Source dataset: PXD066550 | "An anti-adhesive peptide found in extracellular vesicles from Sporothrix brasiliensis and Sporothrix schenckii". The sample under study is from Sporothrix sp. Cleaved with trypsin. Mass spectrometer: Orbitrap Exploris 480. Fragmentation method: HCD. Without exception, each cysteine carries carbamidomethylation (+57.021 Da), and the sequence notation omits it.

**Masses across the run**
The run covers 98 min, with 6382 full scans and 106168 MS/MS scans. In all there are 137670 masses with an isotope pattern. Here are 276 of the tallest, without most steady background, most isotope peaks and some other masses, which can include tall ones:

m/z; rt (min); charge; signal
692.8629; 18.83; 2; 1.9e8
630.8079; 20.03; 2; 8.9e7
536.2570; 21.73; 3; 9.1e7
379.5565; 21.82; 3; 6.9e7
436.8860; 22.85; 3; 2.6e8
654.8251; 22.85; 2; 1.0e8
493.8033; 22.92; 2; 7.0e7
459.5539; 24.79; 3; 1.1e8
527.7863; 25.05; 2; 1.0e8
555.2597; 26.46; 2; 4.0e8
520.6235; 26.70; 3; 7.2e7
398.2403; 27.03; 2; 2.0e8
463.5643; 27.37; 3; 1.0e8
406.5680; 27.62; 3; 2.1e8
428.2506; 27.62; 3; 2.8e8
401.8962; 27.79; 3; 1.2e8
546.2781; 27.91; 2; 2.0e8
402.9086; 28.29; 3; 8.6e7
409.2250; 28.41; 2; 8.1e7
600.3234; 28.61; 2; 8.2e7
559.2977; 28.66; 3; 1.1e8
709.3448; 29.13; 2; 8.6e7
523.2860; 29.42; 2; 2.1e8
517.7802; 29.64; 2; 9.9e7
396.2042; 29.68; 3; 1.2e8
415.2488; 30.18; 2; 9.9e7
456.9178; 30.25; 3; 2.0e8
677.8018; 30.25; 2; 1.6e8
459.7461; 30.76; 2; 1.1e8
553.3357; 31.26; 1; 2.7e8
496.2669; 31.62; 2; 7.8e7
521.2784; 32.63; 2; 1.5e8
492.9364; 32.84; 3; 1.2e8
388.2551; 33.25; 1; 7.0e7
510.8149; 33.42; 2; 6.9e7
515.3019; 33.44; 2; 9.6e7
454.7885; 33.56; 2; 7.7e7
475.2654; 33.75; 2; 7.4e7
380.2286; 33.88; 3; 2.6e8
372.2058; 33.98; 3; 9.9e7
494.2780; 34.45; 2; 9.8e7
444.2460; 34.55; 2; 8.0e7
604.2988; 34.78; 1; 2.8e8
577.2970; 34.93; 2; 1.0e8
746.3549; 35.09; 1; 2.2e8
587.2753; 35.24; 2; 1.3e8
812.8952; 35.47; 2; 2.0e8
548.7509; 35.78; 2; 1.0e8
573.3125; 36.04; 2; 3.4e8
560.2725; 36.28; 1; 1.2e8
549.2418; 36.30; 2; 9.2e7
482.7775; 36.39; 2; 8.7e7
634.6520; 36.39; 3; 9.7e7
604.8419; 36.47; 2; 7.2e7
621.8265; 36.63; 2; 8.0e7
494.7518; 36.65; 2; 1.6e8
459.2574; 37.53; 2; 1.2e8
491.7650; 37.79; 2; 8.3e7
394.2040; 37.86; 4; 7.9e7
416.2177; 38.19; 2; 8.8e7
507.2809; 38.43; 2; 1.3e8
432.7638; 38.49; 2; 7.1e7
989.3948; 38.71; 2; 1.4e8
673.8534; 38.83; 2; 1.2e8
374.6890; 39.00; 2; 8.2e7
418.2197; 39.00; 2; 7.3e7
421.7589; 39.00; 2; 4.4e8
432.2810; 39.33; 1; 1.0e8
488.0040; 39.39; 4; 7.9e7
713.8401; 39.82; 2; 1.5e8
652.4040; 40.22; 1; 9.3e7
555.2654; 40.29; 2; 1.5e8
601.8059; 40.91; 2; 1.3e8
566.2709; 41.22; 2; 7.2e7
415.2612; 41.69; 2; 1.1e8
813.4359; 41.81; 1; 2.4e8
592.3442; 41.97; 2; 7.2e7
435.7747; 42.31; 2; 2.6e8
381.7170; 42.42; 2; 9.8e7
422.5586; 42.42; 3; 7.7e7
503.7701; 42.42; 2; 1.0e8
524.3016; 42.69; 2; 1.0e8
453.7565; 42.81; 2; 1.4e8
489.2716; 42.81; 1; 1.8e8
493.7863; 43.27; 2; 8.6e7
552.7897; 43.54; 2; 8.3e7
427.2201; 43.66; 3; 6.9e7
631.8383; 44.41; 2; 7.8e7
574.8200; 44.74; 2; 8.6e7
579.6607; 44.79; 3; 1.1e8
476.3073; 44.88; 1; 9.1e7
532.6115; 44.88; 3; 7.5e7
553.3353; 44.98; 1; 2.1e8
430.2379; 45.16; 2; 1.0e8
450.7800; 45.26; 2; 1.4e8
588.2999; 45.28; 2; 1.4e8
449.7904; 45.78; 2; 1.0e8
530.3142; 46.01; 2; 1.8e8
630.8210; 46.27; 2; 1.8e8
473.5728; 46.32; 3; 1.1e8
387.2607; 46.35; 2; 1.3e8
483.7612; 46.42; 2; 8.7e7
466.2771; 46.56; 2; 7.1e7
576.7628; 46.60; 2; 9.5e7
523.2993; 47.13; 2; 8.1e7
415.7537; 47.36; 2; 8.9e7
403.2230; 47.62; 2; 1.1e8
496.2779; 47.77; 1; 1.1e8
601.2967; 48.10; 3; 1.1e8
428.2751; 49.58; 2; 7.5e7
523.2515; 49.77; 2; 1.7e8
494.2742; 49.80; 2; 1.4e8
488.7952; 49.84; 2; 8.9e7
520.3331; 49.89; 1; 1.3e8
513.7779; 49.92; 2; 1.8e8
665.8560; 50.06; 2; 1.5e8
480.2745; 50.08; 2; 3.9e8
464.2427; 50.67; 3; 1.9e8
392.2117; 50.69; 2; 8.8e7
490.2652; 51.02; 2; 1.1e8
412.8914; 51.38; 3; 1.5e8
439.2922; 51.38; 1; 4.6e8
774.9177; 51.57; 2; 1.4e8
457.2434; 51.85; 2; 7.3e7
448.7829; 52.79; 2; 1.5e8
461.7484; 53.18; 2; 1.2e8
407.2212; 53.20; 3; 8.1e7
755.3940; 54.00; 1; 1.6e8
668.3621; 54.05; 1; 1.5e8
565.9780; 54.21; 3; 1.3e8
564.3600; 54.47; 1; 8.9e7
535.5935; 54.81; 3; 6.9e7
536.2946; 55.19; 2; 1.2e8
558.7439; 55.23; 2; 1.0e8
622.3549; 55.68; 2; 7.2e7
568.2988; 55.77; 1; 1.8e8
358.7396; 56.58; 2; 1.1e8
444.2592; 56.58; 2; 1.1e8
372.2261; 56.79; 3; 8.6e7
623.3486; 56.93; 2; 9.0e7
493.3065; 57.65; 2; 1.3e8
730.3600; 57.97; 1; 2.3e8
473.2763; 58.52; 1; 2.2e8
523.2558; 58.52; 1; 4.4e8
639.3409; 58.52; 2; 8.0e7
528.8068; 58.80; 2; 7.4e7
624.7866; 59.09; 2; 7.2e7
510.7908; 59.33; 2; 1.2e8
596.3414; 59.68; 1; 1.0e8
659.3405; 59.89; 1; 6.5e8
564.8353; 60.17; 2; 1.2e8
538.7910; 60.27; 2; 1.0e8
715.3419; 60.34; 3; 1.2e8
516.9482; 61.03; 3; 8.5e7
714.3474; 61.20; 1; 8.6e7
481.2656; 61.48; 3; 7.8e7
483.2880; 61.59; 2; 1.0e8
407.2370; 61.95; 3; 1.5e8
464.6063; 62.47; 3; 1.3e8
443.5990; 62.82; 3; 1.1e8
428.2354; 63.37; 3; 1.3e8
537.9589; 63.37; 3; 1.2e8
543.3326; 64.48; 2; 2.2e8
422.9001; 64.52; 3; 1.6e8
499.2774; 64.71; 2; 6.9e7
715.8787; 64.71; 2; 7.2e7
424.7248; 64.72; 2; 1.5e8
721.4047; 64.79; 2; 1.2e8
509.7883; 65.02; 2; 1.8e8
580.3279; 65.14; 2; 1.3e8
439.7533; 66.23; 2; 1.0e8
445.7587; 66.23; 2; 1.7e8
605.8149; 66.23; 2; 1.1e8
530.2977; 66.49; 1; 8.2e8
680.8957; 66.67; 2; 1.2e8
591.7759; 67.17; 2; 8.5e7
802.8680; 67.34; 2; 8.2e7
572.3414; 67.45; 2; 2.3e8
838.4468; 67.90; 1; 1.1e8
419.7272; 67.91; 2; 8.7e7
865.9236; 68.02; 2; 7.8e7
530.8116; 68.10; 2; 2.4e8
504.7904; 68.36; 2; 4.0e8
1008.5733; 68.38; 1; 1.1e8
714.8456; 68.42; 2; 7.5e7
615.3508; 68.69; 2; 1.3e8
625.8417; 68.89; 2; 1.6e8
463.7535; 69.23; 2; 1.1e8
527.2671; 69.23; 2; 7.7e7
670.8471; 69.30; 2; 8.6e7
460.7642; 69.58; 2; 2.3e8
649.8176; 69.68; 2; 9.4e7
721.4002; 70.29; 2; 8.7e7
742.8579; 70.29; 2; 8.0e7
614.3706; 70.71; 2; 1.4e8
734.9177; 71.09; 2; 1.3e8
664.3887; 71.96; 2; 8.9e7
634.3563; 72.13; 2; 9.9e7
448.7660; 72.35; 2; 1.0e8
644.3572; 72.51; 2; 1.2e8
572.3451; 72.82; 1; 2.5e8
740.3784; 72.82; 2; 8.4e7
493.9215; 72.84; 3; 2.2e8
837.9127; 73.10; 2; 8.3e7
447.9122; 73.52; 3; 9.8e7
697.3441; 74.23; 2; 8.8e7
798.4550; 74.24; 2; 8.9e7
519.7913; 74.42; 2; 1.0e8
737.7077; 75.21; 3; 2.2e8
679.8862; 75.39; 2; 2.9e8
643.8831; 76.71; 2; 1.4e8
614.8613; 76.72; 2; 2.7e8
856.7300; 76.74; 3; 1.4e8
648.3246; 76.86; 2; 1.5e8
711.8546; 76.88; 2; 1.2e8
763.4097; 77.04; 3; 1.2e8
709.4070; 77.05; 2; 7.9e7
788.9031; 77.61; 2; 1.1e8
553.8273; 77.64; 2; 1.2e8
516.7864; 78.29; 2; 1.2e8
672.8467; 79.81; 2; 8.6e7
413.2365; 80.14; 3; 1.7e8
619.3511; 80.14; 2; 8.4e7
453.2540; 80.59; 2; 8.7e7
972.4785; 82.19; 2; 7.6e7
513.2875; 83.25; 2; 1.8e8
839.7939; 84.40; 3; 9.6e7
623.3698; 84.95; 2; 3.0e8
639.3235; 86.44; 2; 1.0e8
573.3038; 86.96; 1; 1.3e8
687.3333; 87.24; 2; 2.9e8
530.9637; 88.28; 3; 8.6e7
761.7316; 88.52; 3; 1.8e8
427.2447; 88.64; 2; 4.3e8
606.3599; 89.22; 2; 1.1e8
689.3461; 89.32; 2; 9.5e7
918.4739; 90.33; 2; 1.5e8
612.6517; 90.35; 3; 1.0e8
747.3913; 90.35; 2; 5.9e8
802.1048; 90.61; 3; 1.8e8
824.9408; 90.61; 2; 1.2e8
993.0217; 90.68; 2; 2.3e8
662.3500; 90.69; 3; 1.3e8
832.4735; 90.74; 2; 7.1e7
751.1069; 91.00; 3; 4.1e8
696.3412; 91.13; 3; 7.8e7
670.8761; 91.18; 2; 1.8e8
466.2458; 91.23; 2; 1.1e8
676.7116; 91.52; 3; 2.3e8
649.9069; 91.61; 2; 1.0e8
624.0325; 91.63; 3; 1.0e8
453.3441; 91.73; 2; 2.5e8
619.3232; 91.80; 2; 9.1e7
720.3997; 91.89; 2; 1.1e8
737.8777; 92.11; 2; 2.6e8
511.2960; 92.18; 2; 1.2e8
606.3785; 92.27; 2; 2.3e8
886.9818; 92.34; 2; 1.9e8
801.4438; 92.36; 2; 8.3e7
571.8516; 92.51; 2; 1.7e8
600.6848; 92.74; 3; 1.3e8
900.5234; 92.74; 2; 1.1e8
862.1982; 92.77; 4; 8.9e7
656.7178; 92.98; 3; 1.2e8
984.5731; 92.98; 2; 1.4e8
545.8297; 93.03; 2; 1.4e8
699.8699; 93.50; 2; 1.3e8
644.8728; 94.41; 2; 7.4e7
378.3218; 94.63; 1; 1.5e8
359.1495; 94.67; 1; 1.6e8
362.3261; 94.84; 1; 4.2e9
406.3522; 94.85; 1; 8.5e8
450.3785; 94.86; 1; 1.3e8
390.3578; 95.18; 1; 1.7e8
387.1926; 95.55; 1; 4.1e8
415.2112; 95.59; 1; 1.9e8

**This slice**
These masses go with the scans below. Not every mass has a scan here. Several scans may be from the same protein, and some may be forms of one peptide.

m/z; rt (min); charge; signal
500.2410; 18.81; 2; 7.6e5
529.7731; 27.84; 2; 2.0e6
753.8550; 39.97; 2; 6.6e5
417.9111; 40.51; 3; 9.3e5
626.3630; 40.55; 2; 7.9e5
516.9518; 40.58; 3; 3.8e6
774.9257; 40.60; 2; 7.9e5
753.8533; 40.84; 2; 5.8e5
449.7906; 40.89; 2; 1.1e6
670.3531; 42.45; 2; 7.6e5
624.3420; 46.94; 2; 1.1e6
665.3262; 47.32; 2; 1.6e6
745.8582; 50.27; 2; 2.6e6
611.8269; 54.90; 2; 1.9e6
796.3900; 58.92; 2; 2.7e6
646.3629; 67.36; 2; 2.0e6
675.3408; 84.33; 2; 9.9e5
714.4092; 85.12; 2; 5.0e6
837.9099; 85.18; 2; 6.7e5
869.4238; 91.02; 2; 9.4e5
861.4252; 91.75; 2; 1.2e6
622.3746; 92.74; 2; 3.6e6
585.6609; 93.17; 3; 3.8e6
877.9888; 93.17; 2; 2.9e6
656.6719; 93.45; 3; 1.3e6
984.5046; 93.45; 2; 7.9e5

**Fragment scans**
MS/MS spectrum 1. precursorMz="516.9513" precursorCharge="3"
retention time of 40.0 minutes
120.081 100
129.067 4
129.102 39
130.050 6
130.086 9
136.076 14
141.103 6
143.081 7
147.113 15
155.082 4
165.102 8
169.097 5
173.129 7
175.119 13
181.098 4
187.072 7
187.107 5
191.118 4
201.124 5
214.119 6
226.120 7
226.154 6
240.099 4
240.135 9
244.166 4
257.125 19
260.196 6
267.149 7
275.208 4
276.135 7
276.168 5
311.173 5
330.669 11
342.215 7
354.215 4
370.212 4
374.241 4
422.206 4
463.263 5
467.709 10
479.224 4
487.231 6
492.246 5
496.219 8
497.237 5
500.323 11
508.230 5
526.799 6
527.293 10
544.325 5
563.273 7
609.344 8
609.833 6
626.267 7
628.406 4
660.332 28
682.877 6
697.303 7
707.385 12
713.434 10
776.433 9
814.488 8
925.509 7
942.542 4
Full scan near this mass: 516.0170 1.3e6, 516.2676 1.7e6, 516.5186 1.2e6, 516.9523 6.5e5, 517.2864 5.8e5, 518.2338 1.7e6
Peaks accounted for:
175.12 → y1+
276.17 → y2+
492.25 → y4+
563.27 → y5+
660.33 → y6+
330.67 → y6++
187.07 → b2+
776.43 → b8+
240.10 → b3-H2O+
Putative peptide: ADAPKPPVLPASETR - 99%
From: MICOS complex subunit MIC60 (SEUCBS140593_010122, A0ABP0D1U1, Sporothrix eucalyptigena)

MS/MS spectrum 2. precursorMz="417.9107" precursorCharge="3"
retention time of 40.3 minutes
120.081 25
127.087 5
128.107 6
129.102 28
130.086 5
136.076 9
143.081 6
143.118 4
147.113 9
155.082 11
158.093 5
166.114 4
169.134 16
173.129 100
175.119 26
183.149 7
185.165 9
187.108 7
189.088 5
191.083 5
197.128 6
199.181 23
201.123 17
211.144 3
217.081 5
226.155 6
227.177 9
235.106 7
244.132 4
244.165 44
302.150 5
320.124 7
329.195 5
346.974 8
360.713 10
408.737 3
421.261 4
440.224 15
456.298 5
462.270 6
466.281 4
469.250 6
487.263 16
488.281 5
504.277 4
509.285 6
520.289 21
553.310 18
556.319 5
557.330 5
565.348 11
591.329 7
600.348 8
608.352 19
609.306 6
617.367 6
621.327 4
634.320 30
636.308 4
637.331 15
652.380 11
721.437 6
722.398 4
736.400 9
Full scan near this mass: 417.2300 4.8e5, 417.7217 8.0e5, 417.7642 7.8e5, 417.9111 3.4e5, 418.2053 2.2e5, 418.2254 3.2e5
Peaks accounted for:
175.12 → y1+
329.20 → y3+
487.26 → y5+
244.13 → y5++
600.35 → y6+
440.22 → b4+
553.31 → b5+
652.38 → b6+
462.27 → b9++
158.09 → y1-NH3+
469.25 → y5-H2O+
504.28 → y10-NH3++
Putative peptide: ARPDIVIGTPGR - 99%
From: RNA helicase (DRS1, A0ABP0CTP4, Sporothrix eucalyptigena)

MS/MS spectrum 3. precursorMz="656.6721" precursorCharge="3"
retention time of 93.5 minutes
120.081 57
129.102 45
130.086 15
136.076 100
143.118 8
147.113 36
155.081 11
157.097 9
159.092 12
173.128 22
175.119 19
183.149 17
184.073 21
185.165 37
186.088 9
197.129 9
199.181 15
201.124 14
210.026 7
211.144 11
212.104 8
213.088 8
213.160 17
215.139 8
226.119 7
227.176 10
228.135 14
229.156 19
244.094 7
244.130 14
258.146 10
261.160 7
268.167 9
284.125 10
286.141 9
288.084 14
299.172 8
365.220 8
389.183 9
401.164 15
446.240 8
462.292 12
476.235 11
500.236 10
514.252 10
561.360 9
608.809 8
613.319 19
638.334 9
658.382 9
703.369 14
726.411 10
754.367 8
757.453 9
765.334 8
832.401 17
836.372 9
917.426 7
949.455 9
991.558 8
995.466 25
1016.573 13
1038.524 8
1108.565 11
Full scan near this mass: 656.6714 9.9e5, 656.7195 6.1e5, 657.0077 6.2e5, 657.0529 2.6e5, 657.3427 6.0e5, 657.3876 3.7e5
Peaks accounted for:
147.11 → y1+
476.24 → y4+
703.37 → y6+
832.40 → y7+
995.47 → y8+
1108.57 → y9+
186.09 → b2+
129.10 → y1-H2O+
130.09 → y1-NH3+
258.15 → y2-H2O+
120.08 → imm F
136.08 → imm Y
Putative peptide: ANETALFLLYENLEAEK - 90%
From: RNA binding protein, heterogenous nuclear RNP-K like protein (HEK2, A0ABP0BV27, Sporothrix eucalyptigena)

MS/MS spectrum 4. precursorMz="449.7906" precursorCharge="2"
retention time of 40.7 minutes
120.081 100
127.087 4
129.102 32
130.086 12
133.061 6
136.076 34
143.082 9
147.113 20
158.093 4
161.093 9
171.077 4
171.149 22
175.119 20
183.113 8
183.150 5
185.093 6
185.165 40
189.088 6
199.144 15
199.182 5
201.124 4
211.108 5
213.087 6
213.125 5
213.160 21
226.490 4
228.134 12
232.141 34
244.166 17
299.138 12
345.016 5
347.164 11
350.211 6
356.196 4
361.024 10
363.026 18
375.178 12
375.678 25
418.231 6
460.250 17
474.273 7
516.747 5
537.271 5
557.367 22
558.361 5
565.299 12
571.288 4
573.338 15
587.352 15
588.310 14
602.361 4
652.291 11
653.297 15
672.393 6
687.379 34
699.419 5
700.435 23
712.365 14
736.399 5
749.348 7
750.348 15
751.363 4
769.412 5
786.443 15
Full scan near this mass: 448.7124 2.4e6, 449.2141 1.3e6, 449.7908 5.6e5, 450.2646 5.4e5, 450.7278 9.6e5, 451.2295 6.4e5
Peaks accounted for:
175.12 → y1+
587.35 → y5+
700.44 → y6+
199.14 → b2+
158.09 → y1-NH3+
356.20 → y3-NH3+
171.15 → a2+
Putative peptide: VVILTPTR - 75%
From: RNA helicase (DRS1, A0ABP0CTP4, Sporothrix eucalyptigena), if the peptide is right

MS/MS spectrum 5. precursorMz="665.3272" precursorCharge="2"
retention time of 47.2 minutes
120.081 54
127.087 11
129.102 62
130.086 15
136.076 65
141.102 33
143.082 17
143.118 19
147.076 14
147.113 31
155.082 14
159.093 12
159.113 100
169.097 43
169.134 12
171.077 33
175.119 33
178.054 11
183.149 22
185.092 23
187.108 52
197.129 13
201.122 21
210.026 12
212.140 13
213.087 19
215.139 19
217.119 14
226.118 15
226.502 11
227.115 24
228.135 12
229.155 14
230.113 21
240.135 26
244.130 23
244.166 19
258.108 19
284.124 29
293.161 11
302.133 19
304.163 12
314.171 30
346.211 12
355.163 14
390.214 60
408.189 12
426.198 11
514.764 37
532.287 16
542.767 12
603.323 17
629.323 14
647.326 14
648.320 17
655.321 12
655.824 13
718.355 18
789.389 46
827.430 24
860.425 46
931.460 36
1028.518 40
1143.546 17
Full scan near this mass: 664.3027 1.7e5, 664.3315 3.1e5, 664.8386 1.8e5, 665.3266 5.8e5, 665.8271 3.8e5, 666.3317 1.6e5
Peaks accounted for:
147.11 → y1+
346.21 → y3+
532.29 → y4+
603.32 → y5+
718.36 → y6+
789.39 → y7+
860.43 → y8+
931.46 → y9+
1028.52 → y10+
514.76 → y10++
1143.55 → y11+
187.11 → b2+
302.13 → b3+
129.10 → y1-H2O+
130.09 → y1-NH3+
201.12 → y2-NH3+
169.10 → b2-H2O+
284.12 → b3-H2O+
159.11 → a2+
240.14 → internal PAA
258.11 → internal AAD
355.16 → internal DPAA
426.20 → internal PAAAD
159.09 → imm W
Putative peptide: SVDPAAADAWQAK - 99%
From: RNA helicase (DRS1, A0ABP0CTP4, Sporothrix eucalyptigena)

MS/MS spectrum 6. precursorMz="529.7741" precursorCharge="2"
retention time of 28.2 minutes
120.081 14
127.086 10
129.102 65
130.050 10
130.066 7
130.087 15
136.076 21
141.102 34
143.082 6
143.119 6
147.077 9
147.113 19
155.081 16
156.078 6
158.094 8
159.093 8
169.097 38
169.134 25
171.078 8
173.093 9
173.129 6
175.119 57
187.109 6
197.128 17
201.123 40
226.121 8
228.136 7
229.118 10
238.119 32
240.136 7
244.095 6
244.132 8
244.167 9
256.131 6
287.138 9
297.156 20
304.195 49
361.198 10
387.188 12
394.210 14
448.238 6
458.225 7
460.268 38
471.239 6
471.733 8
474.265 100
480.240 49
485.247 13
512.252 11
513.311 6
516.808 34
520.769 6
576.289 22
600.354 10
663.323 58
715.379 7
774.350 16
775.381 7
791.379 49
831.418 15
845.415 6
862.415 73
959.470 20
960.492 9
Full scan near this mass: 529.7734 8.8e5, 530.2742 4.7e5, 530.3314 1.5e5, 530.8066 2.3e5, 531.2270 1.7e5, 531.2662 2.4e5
Peaks accounted for:
175.12 → y1+
361.20 → y2+
576.29 → y5+
663.32 → y6+
791.38 → y7+
862.42 → y8+
959.47 → y9+
480.24 → y9++
197.13 → b2+
158.09 → y1-NH3+
774.35 → y7-NH3+
387.19 → y7-H2O++
471.24 → y9-H2O++
169.13 → a2+
520.77 → precursor-H2O++
297.16 → internal PAQ
159.09 → imm W
Putative peptide: VPAQSGASWR - 99%
From: MICOS complex subunit MIC60 (SEUCBS140593_010122, A0ABP0D1U1, Sporothrix eucalyptigena)

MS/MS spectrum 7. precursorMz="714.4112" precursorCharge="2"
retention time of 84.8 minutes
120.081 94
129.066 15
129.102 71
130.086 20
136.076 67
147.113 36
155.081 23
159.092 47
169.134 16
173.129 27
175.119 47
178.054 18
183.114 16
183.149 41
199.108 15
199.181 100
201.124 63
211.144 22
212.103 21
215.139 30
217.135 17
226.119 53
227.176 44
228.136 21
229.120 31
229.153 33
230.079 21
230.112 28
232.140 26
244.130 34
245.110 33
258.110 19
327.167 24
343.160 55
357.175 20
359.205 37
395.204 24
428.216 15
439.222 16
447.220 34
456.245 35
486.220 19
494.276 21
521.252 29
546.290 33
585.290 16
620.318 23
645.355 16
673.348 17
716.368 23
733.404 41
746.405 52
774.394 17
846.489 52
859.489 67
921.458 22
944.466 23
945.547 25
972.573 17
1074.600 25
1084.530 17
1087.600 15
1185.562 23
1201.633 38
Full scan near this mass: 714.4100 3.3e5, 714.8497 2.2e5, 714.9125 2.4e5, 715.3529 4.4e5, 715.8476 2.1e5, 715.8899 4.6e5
Peaks accounted for:
147.11 → y1+
447.22 → y4+
546.29 → y5+
645.36 → y6+
746.41 → y7+
859.49 → y8+
972.57 → y9+
1087.60 → y10+
1201.63 → y11+
227.18 → b2+
456.25 → b4+
129.10 → y1-H2O+
130.09 → y1-NH3+
244.13 → y2-H2O+
245.11 → y2-NH3+
439.22 → b4-NH3+
199.18 → a2+
343.16 → internal LND
Putative peptide: LLNDIITVVNADK - 99%
From: MICOS complex subunit MIC60 (SEUCBS140593_010122, A0ABP0D1U1, Sporothrix eucalyptigena)

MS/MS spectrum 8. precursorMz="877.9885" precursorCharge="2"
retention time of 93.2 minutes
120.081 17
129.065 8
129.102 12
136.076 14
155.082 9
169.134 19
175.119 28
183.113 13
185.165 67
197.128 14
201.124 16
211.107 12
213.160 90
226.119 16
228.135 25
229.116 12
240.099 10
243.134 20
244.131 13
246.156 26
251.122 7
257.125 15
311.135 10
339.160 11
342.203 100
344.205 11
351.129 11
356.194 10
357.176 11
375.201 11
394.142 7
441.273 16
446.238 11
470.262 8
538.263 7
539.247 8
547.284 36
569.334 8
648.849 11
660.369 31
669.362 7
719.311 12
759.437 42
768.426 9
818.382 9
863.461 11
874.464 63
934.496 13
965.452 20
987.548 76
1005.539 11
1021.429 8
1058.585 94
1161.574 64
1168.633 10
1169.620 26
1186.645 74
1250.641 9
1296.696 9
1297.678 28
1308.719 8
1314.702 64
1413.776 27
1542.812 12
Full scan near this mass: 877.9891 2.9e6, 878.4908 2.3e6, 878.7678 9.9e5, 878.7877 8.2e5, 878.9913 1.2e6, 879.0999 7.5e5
Peaks accounted for:
175.12 → y1+
246.16 → y2+
375.20 → y3+
446.24 → y4+
547.28 → y5+
660.37 → y6+
759.44 → y7+
874.46 → y8+
987.55 → y9+
1058.59 → y10+
1186.65 → y11+
1314.70 → y12+
1413.78 → y13+
1542.81 → y14+
213.16 → b2+
342.20 → b3+
441.27 → b4+
569.33 → b5+
768.43 → b7+
1168.63 → y11-H2O+
1169.62 → y11-NH3+
1296.70 → y12-H2O+
1297.68 → y12-NH3+
648.85 → y12-H2O++
185.17 → a2+
201.12 → internal EV-CO
211.11 → internal EV-H2O
228.14 → internal VQ
229.12 → internal EV
243.13 → internal LE
257.13 → internal QQ
356.19 → internal VQQ
357.18 → internal EVQ
470.26 → internal LEVQ
Putative peptide: VLEVQQALDVITAEAR - 99%
From: MICOS complex subunit MIC60 (SEUCBS140593_010122, A0ABP0D1U1, Sporothrix eucalyptigena)

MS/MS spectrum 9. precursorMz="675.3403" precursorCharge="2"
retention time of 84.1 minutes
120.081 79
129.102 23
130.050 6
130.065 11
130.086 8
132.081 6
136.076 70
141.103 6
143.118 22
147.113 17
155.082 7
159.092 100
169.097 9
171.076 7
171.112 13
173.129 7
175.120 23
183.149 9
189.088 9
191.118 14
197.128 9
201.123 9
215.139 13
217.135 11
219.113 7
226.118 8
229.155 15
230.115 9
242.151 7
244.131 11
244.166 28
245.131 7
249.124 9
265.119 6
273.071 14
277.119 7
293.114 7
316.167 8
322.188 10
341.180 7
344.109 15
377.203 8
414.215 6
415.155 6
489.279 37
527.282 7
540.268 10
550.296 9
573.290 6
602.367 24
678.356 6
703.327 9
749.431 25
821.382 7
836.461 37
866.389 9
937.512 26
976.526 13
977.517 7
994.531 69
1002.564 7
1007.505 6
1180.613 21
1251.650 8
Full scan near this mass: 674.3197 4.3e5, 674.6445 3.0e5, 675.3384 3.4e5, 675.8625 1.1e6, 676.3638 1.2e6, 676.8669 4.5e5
Peaks accounted for:
147.11 → y1+
244.17 → y2+
821.38 → y6+
242.15 → b3+
129.10 → y1-H2O+
130.09 → y1-NH3+
341.18 → y3-H2O+
120.08 → imm F
159.09 → imm W
Putative peptide: AGLTSVEFWDPK - 90%
From: Dipeptidyl peptidase 3 (SEUCBS140593_007183, A0ABP0CBH8, Sporothrix eucalyptigena)

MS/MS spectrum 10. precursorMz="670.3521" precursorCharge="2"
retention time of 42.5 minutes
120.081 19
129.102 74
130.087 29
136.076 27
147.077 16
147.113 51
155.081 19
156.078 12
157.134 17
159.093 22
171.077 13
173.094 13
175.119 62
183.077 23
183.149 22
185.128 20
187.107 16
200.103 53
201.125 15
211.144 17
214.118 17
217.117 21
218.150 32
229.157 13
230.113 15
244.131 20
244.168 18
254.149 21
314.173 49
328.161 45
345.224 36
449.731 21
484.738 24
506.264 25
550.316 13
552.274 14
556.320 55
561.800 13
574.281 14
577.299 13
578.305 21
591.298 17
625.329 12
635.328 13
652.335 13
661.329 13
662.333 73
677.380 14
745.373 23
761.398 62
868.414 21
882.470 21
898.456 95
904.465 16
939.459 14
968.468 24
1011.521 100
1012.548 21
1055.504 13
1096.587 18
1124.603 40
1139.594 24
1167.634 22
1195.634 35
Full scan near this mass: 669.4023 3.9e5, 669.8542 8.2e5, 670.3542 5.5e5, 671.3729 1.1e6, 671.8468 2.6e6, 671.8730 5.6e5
Peaks accounted for:
175.12 → y1+
345.22 → y3+
591.30 → y5+
662.33 → y6+
761.40 → y7+
898.46 → y8+
449.73 → y8++
1139.59 → y10+
200.10 → b2+
328.16 → b3+
578.31 → b5+
677.38 → b6+
625.33 → y11-H2O++
183.08 → b2-NH3+
574.28 → b11-NH3++
661.33 → precursor-NH3++
Putative peptide: AQQLHVAMDAVR isolated at M+1 - 99%
From: MICOS complex subunit MIC60 (SEUCBS140593_010122, A0ABP0D1U1, Sporothrix eucalyptigena)

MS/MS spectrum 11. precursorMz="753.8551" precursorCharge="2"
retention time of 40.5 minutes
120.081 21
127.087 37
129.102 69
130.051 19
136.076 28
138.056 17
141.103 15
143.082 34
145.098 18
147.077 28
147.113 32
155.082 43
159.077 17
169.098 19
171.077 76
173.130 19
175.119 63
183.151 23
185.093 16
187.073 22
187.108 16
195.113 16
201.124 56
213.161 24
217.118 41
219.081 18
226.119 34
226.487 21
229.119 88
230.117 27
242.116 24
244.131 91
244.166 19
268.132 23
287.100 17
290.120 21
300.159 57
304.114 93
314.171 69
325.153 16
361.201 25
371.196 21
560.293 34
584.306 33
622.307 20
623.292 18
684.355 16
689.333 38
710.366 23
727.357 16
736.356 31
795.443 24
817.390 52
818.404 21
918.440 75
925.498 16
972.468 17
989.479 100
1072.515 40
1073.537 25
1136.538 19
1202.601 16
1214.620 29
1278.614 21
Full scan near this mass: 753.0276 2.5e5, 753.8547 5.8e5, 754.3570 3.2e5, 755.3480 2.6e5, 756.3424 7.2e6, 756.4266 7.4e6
Peaks accounted for:
175.12 → y1+
361.20 → y2+
560.29 → y4+
689.33 → y5+
817.39 → y6+
918.44 → y7+
989.48 → y8+
1136.54 → y9+
1278.61 → y11+
229.12 → b2+
300.16 → b3+
371.20 → b4+
972.47 → y8-NH3+
1072.52 → y9-CH4SO+
201.12 → a2+
Putative peptide: VEAAM[Oxidation]ATQEAQWR - 99%
From: MICOS complex subunit MIC60 (SEUCBS140593_010122, A0ABP0D1U1, Sporothrix eucalyptigena)

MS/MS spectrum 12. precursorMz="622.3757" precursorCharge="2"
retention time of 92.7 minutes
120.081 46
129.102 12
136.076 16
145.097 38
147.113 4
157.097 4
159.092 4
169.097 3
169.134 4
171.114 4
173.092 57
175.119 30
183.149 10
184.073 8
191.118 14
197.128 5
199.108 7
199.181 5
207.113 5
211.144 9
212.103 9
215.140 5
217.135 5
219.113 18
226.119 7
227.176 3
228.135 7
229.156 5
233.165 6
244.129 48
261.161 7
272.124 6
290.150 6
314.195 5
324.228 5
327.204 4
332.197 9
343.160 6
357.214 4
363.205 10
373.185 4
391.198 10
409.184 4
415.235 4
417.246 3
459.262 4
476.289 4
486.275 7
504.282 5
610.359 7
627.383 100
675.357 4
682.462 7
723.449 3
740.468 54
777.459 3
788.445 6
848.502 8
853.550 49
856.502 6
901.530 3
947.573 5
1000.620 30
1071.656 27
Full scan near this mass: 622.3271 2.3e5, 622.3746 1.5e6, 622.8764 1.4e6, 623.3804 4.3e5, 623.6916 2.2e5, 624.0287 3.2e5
Peaks accounted for:
175.12 → y1+
417.25 → y3+
627.38 → y5+
314.20 → y5++
740.47 → y6+
853.55 → y7+
1000.62 → y8+
1071.66 → y9+
173.09 → b2+
244.13 → b3+
391.20 → b4+
504.28 → b5+
610.36 → y5-NH3+
226.12 → b3-H2O+
373.19 → b4-H2O+
486.28 → b5-H2O+
145.10 → a2+
363.21 → a4+
476.29 → a5+
183.15 → internal LP-CO
191.12 → internal AF-CO
199.18 → internal LL-CO
211.14 → internal LP
219.11 → internal AF
227.18 → internal LL
233.17 → internal FL-CO
261.16 → internal FL
290.15 → internal AAF
324.23 → internal LLP
332.20 → internal AFL
120.08 → imm F
Putative peptide: TAAFLLPILER - 99%
From: RNA helicase (DRS1, A0ABP0CTP4, Sporothrix eucalyptigena)
Probable co-eluting peptide: GVAAVAYNVLLR, charge 2, m/z 623.37; its peaks: b2+ 157.10, b3+ 228.14, y6+ 777.46, y7+ 848.50, y8+ 947.57

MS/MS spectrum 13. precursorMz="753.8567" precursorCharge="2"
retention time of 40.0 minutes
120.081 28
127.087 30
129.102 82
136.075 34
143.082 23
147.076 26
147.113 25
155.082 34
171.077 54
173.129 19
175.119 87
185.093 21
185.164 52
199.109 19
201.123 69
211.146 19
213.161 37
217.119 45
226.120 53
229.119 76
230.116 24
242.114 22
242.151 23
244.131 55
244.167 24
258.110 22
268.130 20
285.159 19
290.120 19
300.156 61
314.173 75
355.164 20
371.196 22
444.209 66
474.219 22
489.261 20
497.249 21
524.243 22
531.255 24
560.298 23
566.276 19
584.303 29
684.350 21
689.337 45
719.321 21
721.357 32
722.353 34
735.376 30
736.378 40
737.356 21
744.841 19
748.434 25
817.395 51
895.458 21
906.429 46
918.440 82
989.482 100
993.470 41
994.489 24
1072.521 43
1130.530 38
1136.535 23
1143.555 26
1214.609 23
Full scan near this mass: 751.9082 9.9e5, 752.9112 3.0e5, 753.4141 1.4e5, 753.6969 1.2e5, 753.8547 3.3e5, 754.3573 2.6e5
Same precursor as scan 11. Shared peaks include that scan's b4+, y1+, y4+, y5+, y6+, y7+, y8+ and y9+.
Peaks accounted for:
175.12 → y1+
489.26 → y3+
560.30 → y4+
689.34 → y5+
817.40 → y6+
918.44 → y7+
989.48 → y8+
1136.54 → y9+
229.12 → b2+
300.16 → b3+
371.20 → b4+
1072.52 → y9-CH4SO+
1143.56 → y10-CH4SO+
201.12 → a2+
744.84 → precursor-H2O++
290.12 → internal AAM[Oxidation]
Putative peptide: VEAAM[Oxidation]ATQEAQWR - 99%
From: MICOS complex subunit MIC60 (SEUCBS140593_010122, A0ABP0D1U1, Sporothrix eucalyptigena)

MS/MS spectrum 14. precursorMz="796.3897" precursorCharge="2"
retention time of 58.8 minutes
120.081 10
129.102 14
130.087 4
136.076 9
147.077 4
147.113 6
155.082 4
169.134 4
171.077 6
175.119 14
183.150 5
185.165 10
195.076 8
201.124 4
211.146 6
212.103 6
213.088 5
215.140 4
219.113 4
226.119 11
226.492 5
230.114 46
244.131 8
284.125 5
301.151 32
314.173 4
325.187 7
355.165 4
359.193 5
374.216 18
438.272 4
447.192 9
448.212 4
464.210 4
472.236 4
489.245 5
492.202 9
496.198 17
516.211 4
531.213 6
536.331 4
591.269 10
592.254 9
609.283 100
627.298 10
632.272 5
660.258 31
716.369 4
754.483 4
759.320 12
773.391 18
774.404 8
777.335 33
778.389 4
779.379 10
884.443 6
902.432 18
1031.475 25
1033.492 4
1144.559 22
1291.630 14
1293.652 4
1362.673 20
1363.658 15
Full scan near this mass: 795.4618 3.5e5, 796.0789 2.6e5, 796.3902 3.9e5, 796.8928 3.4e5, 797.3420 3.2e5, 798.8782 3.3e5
Peaks accounted for:
175.12 → y1+
374.22 → y4+
489.25 → y5+
716.37 → y7+
773.39 → y8+
902.43 → y9+
1031.48 → y10+
1144.56 → y11+
1291.63 → y12+
1362.67 → y13+
230.11 → b2+
301.15 → b3+
212.10 → b2-H2O+
213.09 → b2-NH3+
284.13 → b3-NH3+
120.08 → imm F
Putative peptide: TQAFLEEGNLDGAAR - 99%
From: MICOS complex subunit MIC60 (SEUCBS140593_010122, A0ABP0D1U1, Sporothrix eucalyptigena)

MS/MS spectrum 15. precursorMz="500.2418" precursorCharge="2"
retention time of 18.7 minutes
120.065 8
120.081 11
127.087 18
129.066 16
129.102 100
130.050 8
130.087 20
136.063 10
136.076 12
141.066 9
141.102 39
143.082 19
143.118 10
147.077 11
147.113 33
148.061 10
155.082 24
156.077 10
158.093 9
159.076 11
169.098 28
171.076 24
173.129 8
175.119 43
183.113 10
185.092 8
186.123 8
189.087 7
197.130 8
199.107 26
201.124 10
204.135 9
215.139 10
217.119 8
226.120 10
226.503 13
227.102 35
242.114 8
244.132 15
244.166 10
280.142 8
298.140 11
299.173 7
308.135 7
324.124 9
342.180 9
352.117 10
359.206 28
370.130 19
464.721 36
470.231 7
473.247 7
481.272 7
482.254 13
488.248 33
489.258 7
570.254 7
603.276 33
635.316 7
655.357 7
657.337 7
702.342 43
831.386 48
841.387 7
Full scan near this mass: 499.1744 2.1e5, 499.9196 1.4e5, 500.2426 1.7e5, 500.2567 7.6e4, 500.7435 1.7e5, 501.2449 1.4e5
Peaks accounted for:
175.12 → y1+
359.21 → y3+
488.25 → y4+
603.28 → y5+
702.34 → y6+
831.39 → y7+
464.72 → y8++
169.10 → b2+
298.14 → b3+
158.09 → y1-NH3+
342.18 → y3-NH3+
141.10 → a2+
Putative peptide: APEVDEPSR - 99%
From: MICOS complex subunit MIC60 (SEUCBS140593_010122, A0ABP0D1U1, Sporothrix eucalyptigena)

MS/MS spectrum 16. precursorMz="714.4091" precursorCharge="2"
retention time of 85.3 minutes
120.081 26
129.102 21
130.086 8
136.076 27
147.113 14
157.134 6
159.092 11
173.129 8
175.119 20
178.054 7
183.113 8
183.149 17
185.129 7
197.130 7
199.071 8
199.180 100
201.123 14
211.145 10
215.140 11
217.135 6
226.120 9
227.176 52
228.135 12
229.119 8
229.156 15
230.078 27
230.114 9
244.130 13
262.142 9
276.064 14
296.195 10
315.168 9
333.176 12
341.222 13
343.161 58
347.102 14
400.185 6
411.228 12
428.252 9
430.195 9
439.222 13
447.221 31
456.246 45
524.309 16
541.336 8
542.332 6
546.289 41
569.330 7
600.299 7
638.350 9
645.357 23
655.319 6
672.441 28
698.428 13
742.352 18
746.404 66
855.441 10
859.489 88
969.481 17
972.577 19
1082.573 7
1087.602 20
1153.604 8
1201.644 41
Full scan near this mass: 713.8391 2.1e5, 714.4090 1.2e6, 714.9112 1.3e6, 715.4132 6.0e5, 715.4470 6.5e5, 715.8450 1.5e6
The same precursor as scan 7. Recurring here: that scan's y4+, y5+, y6+, y7+, y8+, y9+, y10+ and y11+.
Peaks accounted for:
147.11 → y1+
262.14 → y2+
333.18 → y3+
447.22 → y4+
546.29 → y5+
645.36 → y6+
746.40 → y7+
859.49 → y8+
972.58 → y9+
1087.60 → y10+
1201.64 → y11+
227.18 → b2+
341.22 → b3+
456.25 → b4+
569.33 → b5+
129.10 → y1-H2O+
130.09 → y1-NH3+
244.13 → y2-H2O+
315.17 → y3-H2O+
430.20 → y4-NH3+
439.22 → b4-NH3+
199.18 → a2+
428.25 → a4+
541.34 → a5+
173.13 → internal TV-CO
183.11 → internal TV-H2O
197.13 → internal IT-H2O
201.12 → internal TV
215.14 → internal IT
228.14 → internal LN
229.12 → internal DI
230.08 → internal ND
343.16 → internal LND
400.19 → internal VNAD
Putative peptide: LLNDIITVVNADK - 99%
From: MICOS complex subunit MIC60 (SEUCBS140593_010122, A0ABP0D1U1, Sporothrix eucalyptigena)

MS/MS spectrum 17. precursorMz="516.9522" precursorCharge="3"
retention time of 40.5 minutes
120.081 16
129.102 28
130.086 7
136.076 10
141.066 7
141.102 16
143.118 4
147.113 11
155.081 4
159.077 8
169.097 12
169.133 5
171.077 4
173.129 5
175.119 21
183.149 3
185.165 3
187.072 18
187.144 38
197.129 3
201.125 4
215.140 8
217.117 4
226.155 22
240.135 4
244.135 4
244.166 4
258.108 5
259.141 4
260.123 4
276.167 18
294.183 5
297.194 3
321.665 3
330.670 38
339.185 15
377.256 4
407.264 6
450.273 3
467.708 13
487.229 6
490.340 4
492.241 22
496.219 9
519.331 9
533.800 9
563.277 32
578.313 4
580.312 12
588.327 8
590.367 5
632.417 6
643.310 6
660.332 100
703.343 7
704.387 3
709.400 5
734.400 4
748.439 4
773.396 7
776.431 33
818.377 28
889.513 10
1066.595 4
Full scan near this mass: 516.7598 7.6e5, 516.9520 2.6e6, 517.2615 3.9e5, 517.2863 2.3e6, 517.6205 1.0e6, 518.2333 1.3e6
The same precursor as scan 1. Recurring here: scan 1's b2+, b8+, y1+, y2+, y4+, y5+, y6+ and y6++.
Peaks accounted for:
175.12 → y1+
276.17 → y2+
492.24 → y4+
563.28 → y5+
660.33 → y6+
330.67 → y6++
1066.60 → y10+
533.80 → y10++
187.07 → b2+
258.11 → b3+
580.31 → b6+
339.19 → b7++
776.43 → b8+
889.51 → b9+
259.14 → y2-NH3+
643.31 → y6-NH3+
321.67 → y6-H2O++
159.08 → a2+
748.44 → a8+
141.10 → internal AP-CO
169.10 → internal AP
169.13 → internal PV-CO
197.13 → internal PV
226.16 → internal PK
294.18 → internal PPV
297.19 → internal APK
407.26 → internal PPVL
519.33 → internal PKPPV
632.42 → internal PKPPVL
Putative peptide: ADAPKPPVLPASETR - 99%
From: MICOS complex subunit MIC60 (SEUCBS140593_010122, A0ABP0D1U1, Sporothrix eucalyptigena)

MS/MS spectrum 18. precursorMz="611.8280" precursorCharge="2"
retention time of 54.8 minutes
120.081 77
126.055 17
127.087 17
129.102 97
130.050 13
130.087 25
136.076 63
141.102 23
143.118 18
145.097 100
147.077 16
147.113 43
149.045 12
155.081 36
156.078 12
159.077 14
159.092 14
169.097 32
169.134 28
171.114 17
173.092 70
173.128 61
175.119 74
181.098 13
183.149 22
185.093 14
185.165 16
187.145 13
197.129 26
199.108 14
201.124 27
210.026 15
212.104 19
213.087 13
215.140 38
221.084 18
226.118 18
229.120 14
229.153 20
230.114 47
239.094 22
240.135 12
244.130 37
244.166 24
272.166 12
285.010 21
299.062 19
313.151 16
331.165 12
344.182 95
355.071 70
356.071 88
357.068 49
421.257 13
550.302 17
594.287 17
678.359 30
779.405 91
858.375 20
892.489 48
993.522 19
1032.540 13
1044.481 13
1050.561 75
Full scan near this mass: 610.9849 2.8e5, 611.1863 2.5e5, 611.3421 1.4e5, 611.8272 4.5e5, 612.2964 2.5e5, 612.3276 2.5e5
Peaks accounted for:
175.12 → y1+
421.26 → y3+
550.30 → y4+
678.36 → y5+
779.41 → y6+
892.49 → y7+
1050.56 → y9+
173.09 → b2+
230.11 → b3+
331.17 → b4+
1032.54 → y9-H2O+
155.08 → b2-H2O+
212.10 → b3-H2O+
313.15 → b4-H2O+
145.10 → a2+
120.08 → imm F
Putative peptide: TAGTLTQEFVR - 99%
From: RNA helicase (DRS1, A0ABP0CTP4, Sporothrix eucalyptigena)

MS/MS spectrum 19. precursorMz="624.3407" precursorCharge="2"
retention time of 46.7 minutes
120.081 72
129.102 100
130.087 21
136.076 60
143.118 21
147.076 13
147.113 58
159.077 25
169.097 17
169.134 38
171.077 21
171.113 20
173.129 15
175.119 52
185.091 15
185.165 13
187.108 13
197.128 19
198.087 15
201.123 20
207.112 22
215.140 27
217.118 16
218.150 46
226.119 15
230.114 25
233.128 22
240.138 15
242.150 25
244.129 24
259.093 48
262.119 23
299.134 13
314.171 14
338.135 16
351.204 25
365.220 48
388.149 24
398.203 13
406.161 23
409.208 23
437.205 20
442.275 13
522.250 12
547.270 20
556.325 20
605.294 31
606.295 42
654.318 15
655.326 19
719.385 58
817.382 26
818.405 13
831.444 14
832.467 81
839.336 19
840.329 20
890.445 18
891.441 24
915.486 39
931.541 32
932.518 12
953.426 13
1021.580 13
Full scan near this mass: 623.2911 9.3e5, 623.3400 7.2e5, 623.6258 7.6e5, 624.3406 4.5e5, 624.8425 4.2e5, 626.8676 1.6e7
Peaks accounted for:
175.12 → y1+
442.28 → y4+
556.33 → y5+
719.39 → y6+
832.47 → y7+
931.54 → y8+
159.08 → b2+
198.09 → b3-H2O+
299.13 → b4-H2O+
398.20 → b5-H2O+
136.08 → imm Y
Putative peptide: GTGTVLYNPAVR - 98%
From: RNA binding protein, heterogenous nuclear RNP-K like protein (HEK2, A0ABP0BV27, Sporothrix eucalyptigena)

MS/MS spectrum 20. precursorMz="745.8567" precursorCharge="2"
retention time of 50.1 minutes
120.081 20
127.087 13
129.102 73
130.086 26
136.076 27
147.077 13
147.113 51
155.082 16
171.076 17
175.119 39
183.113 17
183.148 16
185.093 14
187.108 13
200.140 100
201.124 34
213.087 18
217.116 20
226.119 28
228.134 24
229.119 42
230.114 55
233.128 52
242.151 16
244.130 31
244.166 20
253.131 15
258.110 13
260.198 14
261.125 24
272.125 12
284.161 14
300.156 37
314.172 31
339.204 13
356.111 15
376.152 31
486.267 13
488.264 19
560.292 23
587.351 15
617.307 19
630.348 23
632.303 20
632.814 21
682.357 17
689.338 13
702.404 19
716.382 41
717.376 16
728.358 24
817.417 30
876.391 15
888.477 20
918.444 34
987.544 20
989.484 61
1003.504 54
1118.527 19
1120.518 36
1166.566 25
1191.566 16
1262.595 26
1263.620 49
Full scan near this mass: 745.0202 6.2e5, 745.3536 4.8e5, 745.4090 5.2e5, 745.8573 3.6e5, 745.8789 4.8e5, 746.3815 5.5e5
Compared with scan 11, the neutral mass is about 16.00 Da lighter. Recurring here: that scan's b2+, b3+, y1+, y4+, y5+, y7+ and y8+. Shifted by that mass: scan 11's y9+ to 1120.52, y11+ to 1262.60.
Peaks accounted for:
175.12 → y1+
560.29 → y4+
689.34 → y5+
918.44 → y7+
989.48 → y8+
1120.52 → y9+
1191.57 → y10+
1262.60 → y11+
229.12 → b2+
300.16 → b3+
201.12 → a2+
272.13 → internal EAA
Putative peptide: VEAAMATQEAQWR - 99%
From: MICOS complex subunit MIC60 (SEUCBS140593_010122, A0ABP0D1U1, Sporothrix eucalyptigena)

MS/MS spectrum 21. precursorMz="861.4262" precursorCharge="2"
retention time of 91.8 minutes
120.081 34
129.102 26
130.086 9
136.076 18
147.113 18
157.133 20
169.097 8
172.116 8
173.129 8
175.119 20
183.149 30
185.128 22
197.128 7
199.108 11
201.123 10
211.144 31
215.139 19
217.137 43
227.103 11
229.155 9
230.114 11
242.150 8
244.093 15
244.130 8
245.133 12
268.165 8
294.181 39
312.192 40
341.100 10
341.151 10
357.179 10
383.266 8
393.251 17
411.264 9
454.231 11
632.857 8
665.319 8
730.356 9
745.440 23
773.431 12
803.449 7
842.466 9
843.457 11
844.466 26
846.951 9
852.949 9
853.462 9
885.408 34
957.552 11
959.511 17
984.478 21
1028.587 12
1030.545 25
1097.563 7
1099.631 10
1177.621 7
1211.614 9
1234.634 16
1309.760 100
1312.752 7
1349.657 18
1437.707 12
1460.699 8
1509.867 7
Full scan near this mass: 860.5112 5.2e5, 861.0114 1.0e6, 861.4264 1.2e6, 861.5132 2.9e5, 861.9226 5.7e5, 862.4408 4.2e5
Peaks accounted for:
147.11 → y1+
844.47 → y7+
959.51 → y8+
1030.55 → y9+
1177.62 → y10+
1234.63 → y11+
1349.66 → y12+
245.13 → b2+
129.10 → y1-H2O+
130.09 → y1-NH3+
229.16 → y2-NH3+
1460.70 → y13-NH3+
730.36 → y13-H2O++
217.14 → a2+
357.18 → internal LQD
120.08 → imm F
Putative peptide: MLQDGFADELNEIVK - 99%
From: RNA helicase (DRS1, A0ABP0CTP4, Sporothrix eucalyptigena)

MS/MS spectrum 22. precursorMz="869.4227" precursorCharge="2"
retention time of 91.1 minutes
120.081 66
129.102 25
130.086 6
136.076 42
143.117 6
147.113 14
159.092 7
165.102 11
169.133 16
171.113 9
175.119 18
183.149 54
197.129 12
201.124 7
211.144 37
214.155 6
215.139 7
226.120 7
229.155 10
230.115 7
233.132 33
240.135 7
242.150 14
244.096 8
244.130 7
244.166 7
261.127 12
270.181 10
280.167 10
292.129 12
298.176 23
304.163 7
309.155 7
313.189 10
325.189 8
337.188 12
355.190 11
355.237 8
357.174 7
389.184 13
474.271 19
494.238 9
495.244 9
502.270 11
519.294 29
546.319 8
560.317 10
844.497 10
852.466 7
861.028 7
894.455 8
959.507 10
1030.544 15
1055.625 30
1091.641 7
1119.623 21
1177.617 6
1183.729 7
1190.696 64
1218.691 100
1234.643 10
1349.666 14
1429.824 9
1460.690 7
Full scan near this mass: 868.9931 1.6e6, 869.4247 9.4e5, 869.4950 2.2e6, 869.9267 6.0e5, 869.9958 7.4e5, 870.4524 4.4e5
Against scan 21, the neutral mass is about 15.99 Da heavier. Recurring here: that scan's y1+, y8+, y9+, y10+, y11+ and y12+. Shifted by that mass: that scan's b2+ to 261.13.
Peaks accounted for:
147.11 → y1+
959.51 → y8+
1030.54 → y9+
1177.62 → y10+
1234.64 → y11+
1349.67 → y12+
261.13 → b2+
389.18 → b3+
129.10 → y1-H2O+
130.09 → y1-NH3+
229.16 → y2-NH3+
1460.69 → y13-NH3+
197.13 → b2-CH4SO+
325.19 → b3-CH4SO+
233.13 → a2+
120.08 → imm F
Putative peptide: M[Oxidation]LQDGFADELNEIVK - 99%
From: RNA helicase (DRS1, A0ABP0CTP4, Sporothrix eucalyptigena)

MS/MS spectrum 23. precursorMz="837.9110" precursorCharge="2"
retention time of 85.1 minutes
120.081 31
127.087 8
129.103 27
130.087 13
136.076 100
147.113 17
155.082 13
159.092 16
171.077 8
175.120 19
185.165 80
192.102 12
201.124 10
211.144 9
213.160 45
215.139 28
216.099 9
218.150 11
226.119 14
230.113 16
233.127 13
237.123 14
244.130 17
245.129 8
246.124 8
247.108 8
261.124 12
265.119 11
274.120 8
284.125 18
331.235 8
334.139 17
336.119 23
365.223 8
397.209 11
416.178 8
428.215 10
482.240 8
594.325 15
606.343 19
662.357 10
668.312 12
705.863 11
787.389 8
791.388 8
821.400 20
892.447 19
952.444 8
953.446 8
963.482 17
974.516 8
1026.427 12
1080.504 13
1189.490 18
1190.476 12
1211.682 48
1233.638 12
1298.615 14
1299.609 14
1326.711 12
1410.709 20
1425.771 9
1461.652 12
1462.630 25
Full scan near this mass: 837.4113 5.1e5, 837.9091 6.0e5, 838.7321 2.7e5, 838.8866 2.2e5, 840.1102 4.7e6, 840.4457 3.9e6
Peaks accounted for:
147.11 → y1+
218.15 → y2+
331.24 → y3+
662.36 → y6+
892.45 → y8+
963.48 → y9+
482.24 → y9++
1461.65 → y13+
213.16 → b2+
129.10 → y1-H2O+
130.09 → y1-NH3+
201.12 → y2-NH3+
185.17 → a2+
336.12 → internal YGD
136.08 → imm Y
Putative peptide: LVYGDYATEMAEIAK isolated at M+1 - 99%
From: Dipeptidyl peptidase 3 (SEUCBS140593_007183, A0ABP0CBH8, Sporothrix eucalyptigena)

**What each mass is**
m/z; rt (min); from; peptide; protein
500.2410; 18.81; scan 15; APEVDEPSR; MICOS complex subunit MIC60 (A0ABP0D1U1)
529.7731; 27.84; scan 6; VPAQSGASWR; MICOS complex subunit MIC60 (A0ABP0D1U1)
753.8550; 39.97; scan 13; VEAAM[Oxidation]ATQEAQWR; MICOS complex subunit MIC60 (A0ABP0D1U1)
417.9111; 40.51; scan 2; ARPDIVIGTPGR; DRS1
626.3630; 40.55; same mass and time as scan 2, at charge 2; ARPDIVIGTPGR; DRS1
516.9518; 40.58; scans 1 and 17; ADAPKPPVLPASETR; MICOS complex subunit MIC60 (A0ABP0D1U1)
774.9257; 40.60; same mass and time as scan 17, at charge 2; ADAPKPPVLPASETR; MICOS complex subunit MIC60 (A0ABP0D1U1)
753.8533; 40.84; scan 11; VEAAM[Oxidation]ATQEAQWR; MICOS complex subunit MIC60 (A0ABP0D1U1)
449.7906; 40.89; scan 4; VVILTPTR (uncertain); DRS1, if the peptide is right
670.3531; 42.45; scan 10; AQQLHVAMDAVR isolated at M+1; MICOS complex subunit MIC60 (A0ABP0D1U1)
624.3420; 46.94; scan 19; GTGTVLYNPAVR; HEK2
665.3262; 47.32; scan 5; SVDPAAADAWQAK; DRS1
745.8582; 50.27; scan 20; VEAAMATQEAQWR; MICOS complex subunit MIC60 (A0ABP0D1U1)
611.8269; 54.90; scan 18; TAGTLTQEFVR; DRS1
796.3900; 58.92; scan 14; TQAFLEEGNLDGAAR; MICOS complex subunit MIC60 (A0ABP0D1U1)
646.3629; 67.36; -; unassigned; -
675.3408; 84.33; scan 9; AGLTSVEFWDPK; Dipeptidyl peptidase 3 (A0ABP0CBH8)
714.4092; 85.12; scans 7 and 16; LLNDIITVVNADK; MICOS complex subunit MIC60 (A0ABP0D1U1)
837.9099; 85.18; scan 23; LVYGDYATEMAEIAK isolated at M+1; Dipeptidyl peptidase 3 (A0ABP0CBH8)
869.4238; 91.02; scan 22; M[Oxidation]LQDGFADELNEIVK; DRS1
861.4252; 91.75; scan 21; MLQDGFADELNEIVK; DRS1
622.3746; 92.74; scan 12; TAAFLLPILER; DRS1
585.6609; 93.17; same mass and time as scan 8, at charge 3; VLEVQQALDVITAEAR; MICOS complex subunit MIC60 (A0ABP0D1U1)
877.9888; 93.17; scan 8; VLEVQQALDVITAEAR; MICOS complex subunit MIC60 (A0ABP0D1U1)
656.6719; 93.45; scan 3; ANETALFLLYENLEAEK; HEK2
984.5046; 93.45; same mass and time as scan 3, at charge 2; ANETALFLLYENLEAEK; HEK2

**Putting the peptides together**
- Scans 1, 6, 7, 8, 10, 11, 13, 14, 15, 16, 17 and 20: 8 peptides of MICOS complex subunit MIC60 (SEUCBS140593_010122, A0ABP0D1U1, Sporothrix eucalyptigena). These scans cover residues 36-50, 178-187, 273-281, 307-319, 375-387, 481-492, 621-635 and 658-673 of its 683 residues.
- Scans 2, 5, 12, 18, 21 and 22: 5 peptides of RNA helicase (DRS1, A0ABP0CTP4, Sporothrix eucalyptigena). These scans cover residues 330-340, 399-410, 437-451, 492-502 and 665-677 of its 870 residues. Scan 4 may belong here too.
- Scans 3 and 19: 2 peptides of RNA binding protein, heterogenous nuclear RNP-K like protein (HEK2, A0ABP0BV27, Sporothrix eucalyptigena). These scans cover residues 206-217 and 352-368 of its 379 residues.
- Scans 9 and 23: 2 peptides of Dipeptidyl peptidase 3 (SEUCBS140593_007183, A0ABP0CBH8, Sporothrix eucalyptigena). These scans cover residues 252-266 and 560-571 of its 714 residues.